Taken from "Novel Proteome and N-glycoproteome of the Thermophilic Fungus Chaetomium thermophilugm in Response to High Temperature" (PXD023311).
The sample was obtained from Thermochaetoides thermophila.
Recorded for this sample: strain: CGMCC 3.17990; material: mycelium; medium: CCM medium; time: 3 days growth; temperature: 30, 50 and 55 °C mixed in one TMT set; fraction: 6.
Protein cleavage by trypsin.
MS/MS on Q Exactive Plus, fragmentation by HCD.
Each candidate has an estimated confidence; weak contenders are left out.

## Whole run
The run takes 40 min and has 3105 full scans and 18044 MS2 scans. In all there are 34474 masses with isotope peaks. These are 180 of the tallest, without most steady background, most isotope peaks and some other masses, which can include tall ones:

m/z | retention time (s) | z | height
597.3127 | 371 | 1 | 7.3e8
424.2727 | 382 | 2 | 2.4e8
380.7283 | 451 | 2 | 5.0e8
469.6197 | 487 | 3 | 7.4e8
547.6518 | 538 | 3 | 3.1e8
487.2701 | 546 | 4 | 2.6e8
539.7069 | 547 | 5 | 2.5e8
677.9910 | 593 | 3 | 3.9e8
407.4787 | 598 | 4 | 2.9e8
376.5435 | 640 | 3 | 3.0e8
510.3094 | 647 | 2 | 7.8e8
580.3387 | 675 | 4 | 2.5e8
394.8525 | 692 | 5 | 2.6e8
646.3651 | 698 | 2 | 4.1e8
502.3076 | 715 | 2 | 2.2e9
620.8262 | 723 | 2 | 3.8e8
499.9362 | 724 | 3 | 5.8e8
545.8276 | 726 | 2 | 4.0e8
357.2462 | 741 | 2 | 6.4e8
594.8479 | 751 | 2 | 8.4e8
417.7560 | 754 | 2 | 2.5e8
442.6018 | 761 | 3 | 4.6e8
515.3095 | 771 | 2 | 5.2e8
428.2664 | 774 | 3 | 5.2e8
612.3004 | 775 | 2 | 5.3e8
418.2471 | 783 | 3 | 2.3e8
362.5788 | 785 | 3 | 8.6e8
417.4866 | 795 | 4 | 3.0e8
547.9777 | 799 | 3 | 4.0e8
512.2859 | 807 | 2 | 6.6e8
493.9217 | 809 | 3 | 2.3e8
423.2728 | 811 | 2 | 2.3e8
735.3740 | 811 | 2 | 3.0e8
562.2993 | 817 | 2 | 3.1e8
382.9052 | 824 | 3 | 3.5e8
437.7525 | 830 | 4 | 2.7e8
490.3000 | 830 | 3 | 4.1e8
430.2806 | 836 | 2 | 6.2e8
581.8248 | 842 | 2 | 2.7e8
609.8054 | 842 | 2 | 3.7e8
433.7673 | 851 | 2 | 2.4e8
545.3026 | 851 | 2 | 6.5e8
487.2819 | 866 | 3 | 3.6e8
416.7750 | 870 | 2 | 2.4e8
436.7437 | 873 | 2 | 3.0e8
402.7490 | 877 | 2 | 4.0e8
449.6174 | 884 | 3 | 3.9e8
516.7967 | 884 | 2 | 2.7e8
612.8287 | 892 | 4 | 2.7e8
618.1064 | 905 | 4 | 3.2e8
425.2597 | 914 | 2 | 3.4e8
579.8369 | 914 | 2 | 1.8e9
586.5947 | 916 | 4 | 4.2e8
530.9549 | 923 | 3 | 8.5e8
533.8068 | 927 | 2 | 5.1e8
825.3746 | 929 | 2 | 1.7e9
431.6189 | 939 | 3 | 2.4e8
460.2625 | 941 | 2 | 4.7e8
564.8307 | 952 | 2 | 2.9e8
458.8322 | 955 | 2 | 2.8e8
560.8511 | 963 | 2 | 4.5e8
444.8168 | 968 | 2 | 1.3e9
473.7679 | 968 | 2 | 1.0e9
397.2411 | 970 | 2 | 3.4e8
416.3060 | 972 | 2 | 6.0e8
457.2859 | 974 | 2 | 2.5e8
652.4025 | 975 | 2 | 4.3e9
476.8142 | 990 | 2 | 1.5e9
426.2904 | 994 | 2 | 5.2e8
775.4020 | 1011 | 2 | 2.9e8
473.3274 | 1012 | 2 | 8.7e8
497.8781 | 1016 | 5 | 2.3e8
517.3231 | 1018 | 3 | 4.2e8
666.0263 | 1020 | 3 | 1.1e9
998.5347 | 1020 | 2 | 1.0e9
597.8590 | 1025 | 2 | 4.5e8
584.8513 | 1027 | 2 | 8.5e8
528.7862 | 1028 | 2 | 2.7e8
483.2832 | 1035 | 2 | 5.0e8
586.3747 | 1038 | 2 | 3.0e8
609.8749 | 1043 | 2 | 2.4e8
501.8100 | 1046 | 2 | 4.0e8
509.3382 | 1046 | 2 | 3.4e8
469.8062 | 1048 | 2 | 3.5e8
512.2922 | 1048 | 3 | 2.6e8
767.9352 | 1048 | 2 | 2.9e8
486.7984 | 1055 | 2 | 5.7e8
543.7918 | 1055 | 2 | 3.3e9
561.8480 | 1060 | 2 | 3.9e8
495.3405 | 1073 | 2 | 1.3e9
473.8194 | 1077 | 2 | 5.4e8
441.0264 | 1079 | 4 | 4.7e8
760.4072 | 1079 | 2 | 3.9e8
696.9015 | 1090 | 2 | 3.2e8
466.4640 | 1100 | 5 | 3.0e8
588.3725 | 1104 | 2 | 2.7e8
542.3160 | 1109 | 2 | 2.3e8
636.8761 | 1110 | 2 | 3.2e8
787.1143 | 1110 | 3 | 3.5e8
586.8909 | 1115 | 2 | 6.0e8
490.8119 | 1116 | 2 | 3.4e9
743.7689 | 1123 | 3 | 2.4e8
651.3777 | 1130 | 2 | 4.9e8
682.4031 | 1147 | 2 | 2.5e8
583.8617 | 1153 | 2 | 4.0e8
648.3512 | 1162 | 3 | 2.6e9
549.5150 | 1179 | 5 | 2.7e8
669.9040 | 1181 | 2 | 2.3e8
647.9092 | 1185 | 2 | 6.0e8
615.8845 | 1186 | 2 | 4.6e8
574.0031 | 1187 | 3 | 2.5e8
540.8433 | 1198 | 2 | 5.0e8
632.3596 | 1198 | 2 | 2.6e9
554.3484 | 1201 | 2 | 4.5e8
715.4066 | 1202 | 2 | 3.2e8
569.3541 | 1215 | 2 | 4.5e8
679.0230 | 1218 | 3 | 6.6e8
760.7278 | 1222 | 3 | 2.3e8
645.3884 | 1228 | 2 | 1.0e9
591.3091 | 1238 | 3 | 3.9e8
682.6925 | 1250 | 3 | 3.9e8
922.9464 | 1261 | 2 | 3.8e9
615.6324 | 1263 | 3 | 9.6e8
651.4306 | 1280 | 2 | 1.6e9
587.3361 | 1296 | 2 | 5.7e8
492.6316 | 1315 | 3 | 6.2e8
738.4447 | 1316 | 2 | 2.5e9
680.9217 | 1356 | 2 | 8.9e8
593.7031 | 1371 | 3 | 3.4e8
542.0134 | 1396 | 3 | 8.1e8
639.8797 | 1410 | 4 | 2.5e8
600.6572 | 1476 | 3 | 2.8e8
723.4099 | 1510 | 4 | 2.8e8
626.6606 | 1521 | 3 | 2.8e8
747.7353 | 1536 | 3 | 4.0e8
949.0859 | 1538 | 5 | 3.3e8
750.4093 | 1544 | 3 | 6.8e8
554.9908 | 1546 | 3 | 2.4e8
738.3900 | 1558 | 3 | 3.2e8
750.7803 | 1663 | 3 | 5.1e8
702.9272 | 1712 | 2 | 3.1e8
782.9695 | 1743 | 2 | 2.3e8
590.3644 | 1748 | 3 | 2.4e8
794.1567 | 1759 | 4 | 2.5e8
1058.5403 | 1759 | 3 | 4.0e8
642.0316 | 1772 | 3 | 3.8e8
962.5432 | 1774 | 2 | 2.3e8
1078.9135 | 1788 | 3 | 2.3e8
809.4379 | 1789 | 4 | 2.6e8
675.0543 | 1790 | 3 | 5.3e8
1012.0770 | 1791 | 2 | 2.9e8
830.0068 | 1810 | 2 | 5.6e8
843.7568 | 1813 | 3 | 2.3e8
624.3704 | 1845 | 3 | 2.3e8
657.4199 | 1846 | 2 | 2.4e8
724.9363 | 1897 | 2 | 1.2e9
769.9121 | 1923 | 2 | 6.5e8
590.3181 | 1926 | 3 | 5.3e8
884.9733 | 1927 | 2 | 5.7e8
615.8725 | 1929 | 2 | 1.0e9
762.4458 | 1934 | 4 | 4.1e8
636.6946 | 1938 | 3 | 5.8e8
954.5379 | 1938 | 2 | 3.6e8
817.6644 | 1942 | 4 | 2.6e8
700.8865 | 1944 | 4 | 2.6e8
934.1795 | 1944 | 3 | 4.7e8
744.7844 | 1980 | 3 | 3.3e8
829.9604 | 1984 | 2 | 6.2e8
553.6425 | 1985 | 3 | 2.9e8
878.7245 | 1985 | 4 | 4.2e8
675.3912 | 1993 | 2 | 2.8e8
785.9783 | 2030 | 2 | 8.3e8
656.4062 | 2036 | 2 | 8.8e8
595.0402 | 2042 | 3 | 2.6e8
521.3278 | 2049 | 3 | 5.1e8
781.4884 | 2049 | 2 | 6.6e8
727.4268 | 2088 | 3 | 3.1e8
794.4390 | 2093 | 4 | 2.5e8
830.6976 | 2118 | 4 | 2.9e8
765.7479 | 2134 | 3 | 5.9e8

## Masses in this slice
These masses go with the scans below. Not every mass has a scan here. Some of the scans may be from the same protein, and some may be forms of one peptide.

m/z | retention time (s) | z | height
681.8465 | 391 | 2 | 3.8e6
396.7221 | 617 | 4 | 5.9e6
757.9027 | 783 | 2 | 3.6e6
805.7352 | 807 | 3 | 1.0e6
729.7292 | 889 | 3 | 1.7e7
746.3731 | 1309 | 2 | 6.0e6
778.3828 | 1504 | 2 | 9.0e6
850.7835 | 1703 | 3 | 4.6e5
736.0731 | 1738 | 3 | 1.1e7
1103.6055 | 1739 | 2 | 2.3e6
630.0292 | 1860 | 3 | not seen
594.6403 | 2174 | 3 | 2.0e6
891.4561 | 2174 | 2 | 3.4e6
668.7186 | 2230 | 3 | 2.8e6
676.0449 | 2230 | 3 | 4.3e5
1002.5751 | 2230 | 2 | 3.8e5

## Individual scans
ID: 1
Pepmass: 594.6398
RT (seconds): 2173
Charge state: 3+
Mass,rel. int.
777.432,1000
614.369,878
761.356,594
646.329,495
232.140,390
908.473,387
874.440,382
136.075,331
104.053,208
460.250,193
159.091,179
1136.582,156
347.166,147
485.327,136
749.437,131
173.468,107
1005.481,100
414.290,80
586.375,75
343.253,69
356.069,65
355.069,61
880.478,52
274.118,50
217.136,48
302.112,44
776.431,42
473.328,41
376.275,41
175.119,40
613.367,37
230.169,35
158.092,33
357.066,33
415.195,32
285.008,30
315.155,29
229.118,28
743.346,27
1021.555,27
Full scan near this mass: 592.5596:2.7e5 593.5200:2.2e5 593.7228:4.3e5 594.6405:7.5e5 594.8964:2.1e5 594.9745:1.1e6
Best match: (tmt)-IAAEYMLDWLDGR (prob. 99%)
Source protein: ADP-ribosylhydrolase ARH3 (CTHT_0064750, G0SG22, Chaetomium thermophilum)
Peak labels: 104.05 is Imm-M | 136.08 is Imm-Y | 158.09 is y1-NH3 | 159.09 is Imm-W | 175.12 is y1 | 229.12 is int LD | 230.17 is tag ion | 232.14 is y2 | 274.12 is int DW-CO | 302.11 is int DW | 315.16 is y5-NH3^2+ | 343.25 is b1 | 347.17 is y3 | 414.29 is b2 | 415.20 is int LDW | 460.25 is y4 | 485.33 is b3 | 586.38 is a4 | 614.37 is b4 | 646.33 is y5 | 743.35 is y6-H2O | 749.44 is a5 | 761.36 is y6 | 777.43 is b5 | 874.44 is y7 | 880.48 is a6 | 908.47 is b6 | 1005.48 is y8 | 1021.56 is b7 | 1136.58 is b8

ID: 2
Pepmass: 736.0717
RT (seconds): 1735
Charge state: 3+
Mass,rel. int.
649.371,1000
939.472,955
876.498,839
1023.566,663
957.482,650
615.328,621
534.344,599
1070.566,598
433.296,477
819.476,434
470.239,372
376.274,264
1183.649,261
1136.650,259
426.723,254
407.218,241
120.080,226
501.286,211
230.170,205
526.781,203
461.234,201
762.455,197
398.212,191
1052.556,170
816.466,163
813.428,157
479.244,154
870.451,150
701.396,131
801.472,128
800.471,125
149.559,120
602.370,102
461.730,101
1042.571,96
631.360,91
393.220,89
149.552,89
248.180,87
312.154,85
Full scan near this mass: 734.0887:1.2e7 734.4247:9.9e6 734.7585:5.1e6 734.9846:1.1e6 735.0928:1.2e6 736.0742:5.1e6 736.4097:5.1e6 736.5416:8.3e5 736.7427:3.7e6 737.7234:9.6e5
Best match: (tmt)-GVDNPTGSIIFGGIDTGK(tmt) (prob. 99%)
Source protein: Peptidase A1 domain-containing protein (CTHT_0041530, G0SAA2, Chaetomium thermophilum)
Peak labels: 120.08 is Imm-F | 230.17 is tag ion | 376.27 is y1 | 433.30 is y2 | 501.29 is b3 | 534.34 is y3 | 615.33 is b4 | 631.36 is y4-H2O | 649.37 is y4 | 762.46 is y5 | 801.47 is y6-H2O | 813.43 is b6 | 819.48 is y6 | 870.45 is b7 | 876.50 is y7 | 939.47 is b8-H2O | 957.48 is b8 | 1023.57 is y8 | 1042.57 is a9 | 1052.56 is b9-H2O | 1070.57 is b9 | 1136.65 is y9 | 1183.65 is b10

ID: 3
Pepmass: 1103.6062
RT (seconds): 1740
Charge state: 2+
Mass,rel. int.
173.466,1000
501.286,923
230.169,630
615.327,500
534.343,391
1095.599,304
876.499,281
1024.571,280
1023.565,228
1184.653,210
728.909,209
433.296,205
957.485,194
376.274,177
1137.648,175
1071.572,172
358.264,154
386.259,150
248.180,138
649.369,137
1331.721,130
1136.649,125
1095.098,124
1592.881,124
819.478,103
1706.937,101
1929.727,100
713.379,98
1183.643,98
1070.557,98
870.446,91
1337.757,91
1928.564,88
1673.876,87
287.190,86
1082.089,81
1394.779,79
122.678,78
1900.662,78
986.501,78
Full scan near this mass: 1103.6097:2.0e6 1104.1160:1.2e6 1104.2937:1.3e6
The same neutral mass as scan 2, in a different charge state and at about the same time. The peaks in common include that scan's y1, y2, y3, y4, y6, y7, y8 and y9.
Best match: (tmt)-GVDNPTGSIIFGGIDTGK(tmt) (prob. 99%)
Source protein: Peptidase A1 domain-containing protein (CTHT_0041530, G0SAA2, Chaetomium thermophilum)
Peak labels: 230.17 is tag ion | 287.19 is b1 | 358.26 is a2 | 376.27 is y1 | 386.26 is b2 | 433.30 is y2 | 501.29 is b3 | 534.34 is y3 | 615.33 is b4 | 649.37 is y4 | 819.48 is y6 | 870.45 is b7 | 876.50 is y7 | 957.49 is b8 | 1023.57 is y8 | 1024.57 is y8 13C | 1070.56 is b9 | 1095.10 is parent-NH3^2+ | 1095.60 is parent-NH3^2+ 13C | 1136.65 is y9 | 1137.65 is y9 13C | 1183.64 is b10

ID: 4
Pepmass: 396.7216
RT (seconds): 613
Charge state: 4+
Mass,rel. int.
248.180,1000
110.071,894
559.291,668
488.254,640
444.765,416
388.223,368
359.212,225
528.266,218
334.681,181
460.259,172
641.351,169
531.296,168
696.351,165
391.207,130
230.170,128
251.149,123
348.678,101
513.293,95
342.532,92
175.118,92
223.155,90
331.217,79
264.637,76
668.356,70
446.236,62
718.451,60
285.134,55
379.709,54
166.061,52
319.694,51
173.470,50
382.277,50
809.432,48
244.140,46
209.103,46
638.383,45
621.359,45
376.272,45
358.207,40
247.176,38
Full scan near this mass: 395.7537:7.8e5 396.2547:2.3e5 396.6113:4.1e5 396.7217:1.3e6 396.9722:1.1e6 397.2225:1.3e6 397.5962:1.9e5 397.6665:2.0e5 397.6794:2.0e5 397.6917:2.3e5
Best match: (tmt)-EYSSLD(cam)VQK(tmt) (prob. 20%); (tmt)-ETC(cam)EK(tmt)FRR (prob. 15%)
Different peptides fit this precursor.
Source protein: NAD(P)-binding domain-containing protein (CTHT_0031900, G0S4W4, Chaetomium thermophilum), if the peptide is right
Peak labels (top candidate): 230.17 is tag ion | 331.22 is a1 | 359.21 is b1 | 376.27 is y1 | 379.71 is y4-NH3^2+ | 388.22 is y4^2+ | 444.77 is y5^2+ | 696.35 is b4 | 809.43 is b5

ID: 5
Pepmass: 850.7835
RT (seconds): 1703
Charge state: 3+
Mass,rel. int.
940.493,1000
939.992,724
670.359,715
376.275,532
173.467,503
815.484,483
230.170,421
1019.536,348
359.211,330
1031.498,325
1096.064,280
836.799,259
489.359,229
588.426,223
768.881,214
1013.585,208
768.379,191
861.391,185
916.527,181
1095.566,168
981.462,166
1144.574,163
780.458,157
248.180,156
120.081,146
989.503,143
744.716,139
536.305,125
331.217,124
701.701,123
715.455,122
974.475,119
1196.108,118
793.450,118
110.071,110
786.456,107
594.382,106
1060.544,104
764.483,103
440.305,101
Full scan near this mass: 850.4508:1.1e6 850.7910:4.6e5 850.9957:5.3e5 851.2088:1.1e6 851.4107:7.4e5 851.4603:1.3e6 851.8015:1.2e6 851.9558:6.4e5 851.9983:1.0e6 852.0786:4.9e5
Best match: (tmt)-EPVDPERDGVPDYFDVIK(tmt) at M+2 (prob. 90%)
Source protein: Bromo domain-containing protein (CTHT_0038800, G0S8N9, Chaetomium thermophilum)
Peak labels: 120.08 is Imm-F | 230.17 is tag ion | 331.22 is a1 | 359.21 is b1 | 376.28 is y1 | 489.36 is y2 | 588.43 is y3 | 670.36 is b4 | 768.38 is b12^2+ | 768.88 is b12^2+ 13C | 939.99 is y14^2+ | 940.49 is y14^2+ 13C | 1013.59 is y6 | 1095.57 is y17^2+ | 1096.06 is y17^2+ 13C

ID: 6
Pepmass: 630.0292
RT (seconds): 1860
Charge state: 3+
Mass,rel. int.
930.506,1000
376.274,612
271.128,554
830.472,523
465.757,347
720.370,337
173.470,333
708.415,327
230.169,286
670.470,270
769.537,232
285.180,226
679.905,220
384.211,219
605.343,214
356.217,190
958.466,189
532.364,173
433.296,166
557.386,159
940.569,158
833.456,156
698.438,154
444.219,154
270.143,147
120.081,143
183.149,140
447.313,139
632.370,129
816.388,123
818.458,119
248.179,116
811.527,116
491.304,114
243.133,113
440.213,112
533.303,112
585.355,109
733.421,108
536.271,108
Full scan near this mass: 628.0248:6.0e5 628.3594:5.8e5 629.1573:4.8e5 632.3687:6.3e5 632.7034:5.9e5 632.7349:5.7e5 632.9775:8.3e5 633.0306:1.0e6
Best match: (tmt)-LLTLVC(cam)EPTVASVTR (prob. 99%)
Source protein: Nucleolar 27S pre-rRNA processing Urb2/Npa2 C-terminal domain-containing protein (CTHT_0022950, G0S4I5, Chaetomium thermophilum)
Peak labels: 230.17 is tag ion | 533.30 is y5 | 557.39 is b3 | 632.37 is y6 | 670.47 is b4 | 733.42 is y7 | 769.54 is b5 | 830.47 is y8

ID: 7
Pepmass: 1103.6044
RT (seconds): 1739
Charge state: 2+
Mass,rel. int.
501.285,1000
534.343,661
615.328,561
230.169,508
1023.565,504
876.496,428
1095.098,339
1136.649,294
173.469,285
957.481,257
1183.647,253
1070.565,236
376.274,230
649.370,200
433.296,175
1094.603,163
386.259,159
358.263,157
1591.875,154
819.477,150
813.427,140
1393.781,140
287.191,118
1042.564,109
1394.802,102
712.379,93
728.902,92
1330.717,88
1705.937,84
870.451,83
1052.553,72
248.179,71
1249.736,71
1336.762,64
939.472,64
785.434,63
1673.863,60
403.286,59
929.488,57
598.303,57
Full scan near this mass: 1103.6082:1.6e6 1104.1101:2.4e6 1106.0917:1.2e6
The same neutral mass as scan 2, at another charge and at about the same time. Shared peaks include scan 2's y1, y2, y3, y4, y6, y7, y8 and y9.
Best match: (tmt)-GVDNPTGSIIFGGIDTGK(tmt) (prob. 99%)
Source protein: Peptidase A1 domain-containing protein (CTHT_0041530, G0SAA2, Chaetomium thermophilum)
Peak labels: 230.17 is tag ion | 287.19 is b1 | 358.26 is a2 | 376.27 is y1 | 386.26 is b2 | 433.30 is y2 | 501.29 is b3 | 534.34 is y3 | 598.30 is b4-NH3 | 615.33 is b4 | 649.37 is y4 | 712.38 is b5 | 785.43 is a6 | 813.43 is b6 | 819.48 is y6 | 870.45 is b7 | 876.50 is y7 | 929.49 is a8 | 939.47 is b8-H2O | 957.48 is b8 | 1023.57 is y8 | 1042.56 is a9 | 1052.55 is b9-H2O | 1070.57 is b9 | 1094.60 is parent-H2O^2+ | 1095.10 is parent-NH3^2+ | 1136.65 is y9 | 1183.65 is b10 | 1249.74 is y10 | 1330.72 is b11 | 1336.76 is y11 | 1393.78 is y12 | 1591.88 is y14 | 1705.94 is y15

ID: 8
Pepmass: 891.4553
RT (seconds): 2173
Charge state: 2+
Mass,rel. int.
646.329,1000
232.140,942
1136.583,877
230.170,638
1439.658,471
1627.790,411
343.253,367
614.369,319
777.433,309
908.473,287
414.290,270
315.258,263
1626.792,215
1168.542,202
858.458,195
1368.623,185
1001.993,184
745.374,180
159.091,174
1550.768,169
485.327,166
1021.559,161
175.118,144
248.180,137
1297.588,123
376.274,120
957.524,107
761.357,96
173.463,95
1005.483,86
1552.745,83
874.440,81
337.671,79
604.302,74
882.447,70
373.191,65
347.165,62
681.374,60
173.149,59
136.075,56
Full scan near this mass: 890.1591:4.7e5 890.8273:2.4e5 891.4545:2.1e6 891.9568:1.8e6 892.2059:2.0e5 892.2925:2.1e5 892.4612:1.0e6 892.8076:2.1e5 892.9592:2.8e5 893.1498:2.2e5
Same neutral mass as scan 1, in a different charge state and at about the same time. Recurring here: scan 1's b8, y1, y2, y3, y5, y6, y7 and y8.
Best match: (tmt)-IAAEYMLDWLDGR (prob. 99%)
Source protein: ADP-ribosylhydrolase ARH3 (CTHT_0064750, G0SG22, Chaetomium thermophilum)
Peak labels: 136.08 is Imm-Y | 159.09 is Imm-W | 175.12 is y1 | 230.17 is tag ion | 232.14 is y2 | 315.26 is a1 | 343.25 is b1 | 347.17 is y3 | 414.29 is b2 | 485.33 is b3 | 614.37 is b4 | 646.33 is y5 | 761.36 is y6 | 777.43 is b5 | 874.44 is y7 | 882.45 is parent-H2O^2+ | 908.47 is b6 | 1005.48 is y8 | 1021.56 is b7 | 1136.58 is b8 | 1168.54 is y9 | 1297.59 is y10 | 1368.62 is y11 | 1439.66 is y12 | 1550.77 is b11

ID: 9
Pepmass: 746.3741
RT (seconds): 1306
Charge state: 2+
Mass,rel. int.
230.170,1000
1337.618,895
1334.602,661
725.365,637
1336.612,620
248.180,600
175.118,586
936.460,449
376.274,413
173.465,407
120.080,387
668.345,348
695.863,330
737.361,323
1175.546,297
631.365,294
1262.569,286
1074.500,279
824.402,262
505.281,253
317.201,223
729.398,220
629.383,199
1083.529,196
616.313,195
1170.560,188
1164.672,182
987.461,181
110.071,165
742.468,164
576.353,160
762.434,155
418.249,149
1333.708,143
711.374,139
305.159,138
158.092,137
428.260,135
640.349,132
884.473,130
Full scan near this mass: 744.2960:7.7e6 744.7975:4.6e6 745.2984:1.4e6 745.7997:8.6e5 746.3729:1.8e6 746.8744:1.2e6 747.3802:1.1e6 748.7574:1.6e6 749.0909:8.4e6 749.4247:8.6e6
Best match: (tmt)-STSYGPNFSFR (prob. 99%)
Source protein: Saccharopine dehydrogenase NADP binding domain-containing protein (CTHT_0026100, G0S6A9, Chaetomium thermophilum)
Peak labels: 120.08 is Imm-F | 158.09 is y1-NH3 | 175.12 is y1 | 230.17 is tag ion | 305.16 is y2-NH3 | 317.20 is b1 | 418.25 is b2 | 505.28 is b3 | 640.35 is a4 | 668.35 is b4 | 725.37 is b5 | 737.36 is parent-H2O^2+ | 824.40 is y7 | 936.46 is b7 | 987.46 is y8 | 1074.50 is y9 | 1083.53 is b8 | 1170.56 is b9 | 1175.55 is y10

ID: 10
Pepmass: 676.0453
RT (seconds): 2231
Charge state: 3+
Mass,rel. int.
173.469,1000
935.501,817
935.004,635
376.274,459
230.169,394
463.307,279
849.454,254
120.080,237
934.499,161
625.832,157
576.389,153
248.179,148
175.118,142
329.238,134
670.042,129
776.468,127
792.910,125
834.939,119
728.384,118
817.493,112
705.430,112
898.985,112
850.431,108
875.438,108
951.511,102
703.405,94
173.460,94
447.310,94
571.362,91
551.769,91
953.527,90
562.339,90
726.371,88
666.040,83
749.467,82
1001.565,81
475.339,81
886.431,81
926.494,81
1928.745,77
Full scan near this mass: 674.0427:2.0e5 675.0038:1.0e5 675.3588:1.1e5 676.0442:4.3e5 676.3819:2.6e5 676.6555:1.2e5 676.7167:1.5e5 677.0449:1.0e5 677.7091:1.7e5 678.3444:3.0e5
Best match: (tmt)-VLEMLQGVEAELSK(tmt), carrying a sodium ion in place of a proton (+21.982 Da) at an undetermined site (prob. 90%)
Source protein: ABC1 atypical kinase-like domain-containing protein (CTHT_0067700, G0SGV4, Chaetomium thermophilum)
Peak labels: 230.17 is tag ion | 329.24 is b1 | 376.27 is y1 | 463.31 is y2 | 571.36 is b3 | 576.39 is y3 | 670.04 is parent-H2O^3+ | 705.43 is y4 | 728.38 is y11^2+ | 776.47 is y5 | 792.91 is y12^2+ | 849.45 is y13^2+

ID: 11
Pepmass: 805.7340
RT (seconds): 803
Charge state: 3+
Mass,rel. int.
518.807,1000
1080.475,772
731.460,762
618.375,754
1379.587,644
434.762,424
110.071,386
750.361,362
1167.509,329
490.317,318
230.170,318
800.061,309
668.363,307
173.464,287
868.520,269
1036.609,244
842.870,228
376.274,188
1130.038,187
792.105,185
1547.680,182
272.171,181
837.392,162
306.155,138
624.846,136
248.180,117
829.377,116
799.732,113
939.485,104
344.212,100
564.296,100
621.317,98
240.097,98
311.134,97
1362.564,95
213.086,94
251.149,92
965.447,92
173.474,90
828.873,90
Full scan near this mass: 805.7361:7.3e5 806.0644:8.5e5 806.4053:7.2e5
Best match: (tmt)-NYGGESQDSPDPAHLQNK(tmt) (prob. 99%)
Source protein: Exportin-T (CTHT_0070330, G0SHK4, Chaetomium thermophilum)
Peak labels: 110.07 is Imm-H | 213.09 is int PD | 230.17 is tag ion | 251.15 is int HL | 306.16 is int PAH | 344.21 is b1 | 376.27 is y1 | 434.76 is y5^2+ | 490.32 is y2 | 518.81 is y7^2+ | 564.30 is b3 | 618.38 is y3 | 621.32 is b4 | 624.85 is y9^2+ | 668.36 is y10^2+ | 731.46 is y4 | 750.36 is b5 | 799.73 is parent-H2O^3+ | 800.06 is parent-NH3^3+ | 837.39 is b6 | 842.87 is b14^2+ | 868.52 is y5 | 965.45 is b7 | 1036.61 is y7 | 1080.48 is b8 | 1167.51 is b9 | 1362.56 is b11-NH3 | 1379.59 is b11 | 1547.68 is b13

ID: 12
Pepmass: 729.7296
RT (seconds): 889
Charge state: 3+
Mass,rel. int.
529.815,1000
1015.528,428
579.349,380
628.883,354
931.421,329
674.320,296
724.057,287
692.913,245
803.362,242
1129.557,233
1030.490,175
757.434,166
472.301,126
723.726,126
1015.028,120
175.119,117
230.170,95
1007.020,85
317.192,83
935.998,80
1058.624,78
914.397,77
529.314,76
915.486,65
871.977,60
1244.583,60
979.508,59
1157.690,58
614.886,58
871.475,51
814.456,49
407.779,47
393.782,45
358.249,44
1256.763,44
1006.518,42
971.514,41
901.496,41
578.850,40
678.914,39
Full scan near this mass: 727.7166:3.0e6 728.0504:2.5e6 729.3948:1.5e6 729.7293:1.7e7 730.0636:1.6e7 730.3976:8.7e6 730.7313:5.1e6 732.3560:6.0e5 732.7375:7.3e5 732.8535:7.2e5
Best match: (tmt)-QK(tmt)VEDVVQEGGNEAAR (prob. 99%)
Source protein: Maintenance of telomere capping protein 1 (CTHT_0074470, G0SI47, Chaetomium thermophilum)
Peak labels: 175.12 is y1 | 230.17 is tag ion | 317.19 is y3 | 358.25 is b2^2+ | 407.78 is b3^2+ | 472.30 is b4^2+ | 529.82 is b5^2+ | 579.35 is b6^2+ | 628.88 is b7^2+ | 674.32 is y7 | 692.91 is b8^2+ | 723.73 is parent-H2O^3+ | 724.06 is parent-NH3^3+ | 757.43 is b9^2+ | 803.36 is y8 | 814.46 is b11^2+ | 871.48 is b12^2+ | 871.98 is b12^2+ 13C | 914.40 is y9-NH3 | 915.49 is y15^2+ | 931.42 is y9 | 936.00 is b13^2+ | 971.51 is b14^2+ | 1030.49 is y10 | 1058.62 is b5 | 1129.56 is y11 | 1157.69 is b6 | 1244.58 is y12 | 1256.76 is b7

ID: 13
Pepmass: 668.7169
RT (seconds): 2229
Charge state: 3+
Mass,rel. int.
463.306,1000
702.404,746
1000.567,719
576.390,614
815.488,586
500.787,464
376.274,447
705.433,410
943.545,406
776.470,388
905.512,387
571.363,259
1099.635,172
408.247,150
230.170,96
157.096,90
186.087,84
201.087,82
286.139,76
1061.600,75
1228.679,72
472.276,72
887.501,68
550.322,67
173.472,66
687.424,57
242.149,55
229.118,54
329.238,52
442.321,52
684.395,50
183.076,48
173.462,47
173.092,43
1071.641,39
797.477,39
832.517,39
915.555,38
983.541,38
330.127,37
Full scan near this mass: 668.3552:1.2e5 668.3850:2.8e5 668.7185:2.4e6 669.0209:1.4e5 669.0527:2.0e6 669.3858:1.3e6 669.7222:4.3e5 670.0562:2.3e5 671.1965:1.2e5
Relative to scan 10, this peptide measures about 21.99 Da lighter. Shared peaks include that scan's b1, b3, y1, y2, y3, y4 and y5.
Best match: (tmt)-VLEMLQGVEAELSK(tmt) (prob. 99%)
Source protein: ABC1 atypical kinase-like domain-containing protein (CTHT_0067700, G0SGV4, Chaetomium thermophilum)
Peak labels: 157.10 is int GV | 173.09 is int EA-CO | 183.08 is int EA-H2O | 186.09 is int QG | 201.09 is int EA | 229.12 is int VE | 230.17 is tag ion | 242.15 is int LQ | 286.14 is int GVE | 329.24 is b1 | 330.13 is int EAE | 376.27 is y1 | 442.32 is b2 | 463.31 is y2 | 571.36 is b3 | 576.39 is y3 | 684.40 is b4-H2O | 687.42 is y4-H2O | 702.40 is b4 | 705.43 is y4 | 776.47 is y5 | 797.48 is b5-H2O | 815.49 is b5 | 887.50 is y6-H2O | 905.51 is y6 | 915.56 is a6 | 943.55 is b6 | 983.54 is b7-NH3 | 1000.57 is b7 | 1061.60 is y8 | 1071.64 is a8 | 1099.64 is b8 | 1228.68 is b9

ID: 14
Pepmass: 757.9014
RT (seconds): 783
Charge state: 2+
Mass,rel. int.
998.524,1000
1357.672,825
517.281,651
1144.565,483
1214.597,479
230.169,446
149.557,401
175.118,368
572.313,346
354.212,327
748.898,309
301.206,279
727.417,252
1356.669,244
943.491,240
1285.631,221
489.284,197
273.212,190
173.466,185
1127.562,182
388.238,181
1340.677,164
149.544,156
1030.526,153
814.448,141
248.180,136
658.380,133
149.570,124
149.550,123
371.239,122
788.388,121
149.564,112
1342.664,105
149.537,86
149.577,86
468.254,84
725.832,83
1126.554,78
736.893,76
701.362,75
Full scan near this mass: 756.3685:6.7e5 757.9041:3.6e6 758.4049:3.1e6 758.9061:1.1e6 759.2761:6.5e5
Best match: (tmt)-ASEPLSESNPVR (prob. 99%)
Source protein: Maintenance of telomere capping protein 1 (CTHT_0074470, G0SI47, Chaetomium thermophilum)
Peak labels: 175.12 is y1 | 230.17 is tag ion | 273.21 is a1 | 301.21 is b1 | 354.21 is y3-NH3 | 371.24 is y3 | 388.24 is b2 | 468.25 is y4-NH3 | 489.28 is a3 | 517.28 is b3 | 572.31 is y5 | 701.36 is y6 | 727.42 is b5 | 748.90 is parent-H2O^2+ | 788.39 is y7 | 814.45 is b6 | 943.49 is b7 | 998.52 is y9 | 1030.53 is b8 | 1126.55 is b9-H2O | 1127.56 is y10 | 1144.57 is b9 | 1214.60 is y11 | 1340.68 is b11

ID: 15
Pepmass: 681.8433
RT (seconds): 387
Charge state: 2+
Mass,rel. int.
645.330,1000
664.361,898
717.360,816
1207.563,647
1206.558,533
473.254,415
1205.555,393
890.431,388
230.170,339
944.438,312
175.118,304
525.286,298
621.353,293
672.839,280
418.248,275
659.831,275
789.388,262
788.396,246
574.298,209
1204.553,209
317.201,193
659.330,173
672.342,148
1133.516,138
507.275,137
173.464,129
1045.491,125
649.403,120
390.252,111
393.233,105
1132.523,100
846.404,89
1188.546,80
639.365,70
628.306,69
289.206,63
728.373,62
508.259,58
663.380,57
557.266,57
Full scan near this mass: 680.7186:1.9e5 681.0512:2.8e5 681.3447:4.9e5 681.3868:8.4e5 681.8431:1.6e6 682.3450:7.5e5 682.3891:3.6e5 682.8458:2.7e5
Best match: (tmt)-GADTPGSTGGSAR (prob. 90%)
Source protein: Uncharacterized protein (CTHT_0072170, G0SFU5, Chaetomium thermophilum)
Peak labels: 175.12 is y1 | 230.17 is tag ion | 473.25 is b3 | 574.30 is b4 | 672.84 is parent-H2O^2+ | 728.37 is b6 | 789.39 is y9 | 890.43 is y10 | 1188.55 is b12

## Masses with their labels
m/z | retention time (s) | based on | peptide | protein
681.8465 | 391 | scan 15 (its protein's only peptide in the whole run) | (tmt)-GADTPGSTGGSAR | Uncharacterized protein (G0SFU5) (rests on one peptide)
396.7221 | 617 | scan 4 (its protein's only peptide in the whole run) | (tmt)-EYSSLD(cam)VQK(tmt) (only a guess) | NAD(P)-binding domain-containing protein (G0S4W4), if the peptide is right (rests on one peptide)
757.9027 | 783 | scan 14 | (tmt)-ASEPLSESNPVR | Maintenance of telomere capping protein 1 (G0SI47)
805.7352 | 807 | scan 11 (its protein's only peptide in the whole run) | (tmt)-NYGGESQDSPDPAHLQNK(tmt) | Exportin-T (G0SHK4) (rests on one peptide)
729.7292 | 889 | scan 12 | (tmt)-QK(tmt)VEDVVQEGGNEAAR | Maintenance of telomere capping protein 1 (G0SI47)
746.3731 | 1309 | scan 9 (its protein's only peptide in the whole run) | (tmt)-STSYGPNFSFR | Saccharopine dehydrogenase NADP binding domain-containing protein (G0S6A9) (rests on one peptide)
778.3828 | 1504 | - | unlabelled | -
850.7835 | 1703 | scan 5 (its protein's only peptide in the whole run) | (tmt)-EPVDPERDGVPDYFDVIK(tmt) at M+2 | Bromo domain-containing protein (G0S8N9) (rests on one peptide)
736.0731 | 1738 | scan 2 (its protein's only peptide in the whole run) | (tmt)-GVDNPTGSIIFGGIDTGK(tmt) | Peptidase A1 domain-containing protein (G0SAA2) (rests on one peptide)
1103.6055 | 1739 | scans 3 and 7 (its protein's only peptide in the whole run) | (tmt)-GVDNPTGSIIFGGIDTGK(tmt) | Peptidase A1 domain-containing protein (G0SAA2) (rests on one peptide)
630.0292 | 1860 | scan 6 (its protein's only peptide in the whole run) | (tmt)-LLTLVC(cam)EPTVASVTR | Nucleolar 27S pre-rRNA processing Urb2/Npa2 C-terminal domain-containing protein (G0S4I5) (rests on one peptide)
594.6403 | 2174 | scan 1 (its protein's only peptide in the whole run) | (tmt)-IAAEYMLDWLDGR | ADP-ribosylhydrolase ARH3 (G0SG22) (rests on one peptide)
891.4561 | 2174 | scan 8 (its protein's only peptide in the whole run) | (tmt)-IAAEYMLDWLDGR | ADP-ribosylhydrolase ARH3 (G0SG22) (rests on one peptide)
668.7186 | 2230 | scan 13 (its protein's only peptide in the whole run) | (tmt)-VLEMLQGVEAELSK(tmt) | ABC1 atypical kinase-like domain-containing protein (G0SGV4) (rests on one peptide)
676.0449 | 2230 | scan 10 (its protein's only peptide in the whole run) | (tmt)-VLEMLQGVEAELSK(tmt) with a sodium ion in place of a proton (+21.982 Da) (unlocalised) | ABC1 atypical kinase-like domain-containing protein (G0SGV4) (rests on one peptide)
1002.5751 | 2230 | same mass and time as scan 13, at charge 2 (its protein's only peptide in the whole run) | (tmt)-VLEMLQGVEAELSK(tmt) | ABC1 atypical kinase-like domain-containing protein (G0SGV4) (rests on one peptide)

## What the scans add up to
- Scans 12 and 14: 2 peptides of Maintenance of telomere capping protein 1 (CTHT_0074470, G0SI47, Chaetomium thermophilum). These scans cover residues 328-339 and 493-508 of its 512 residues.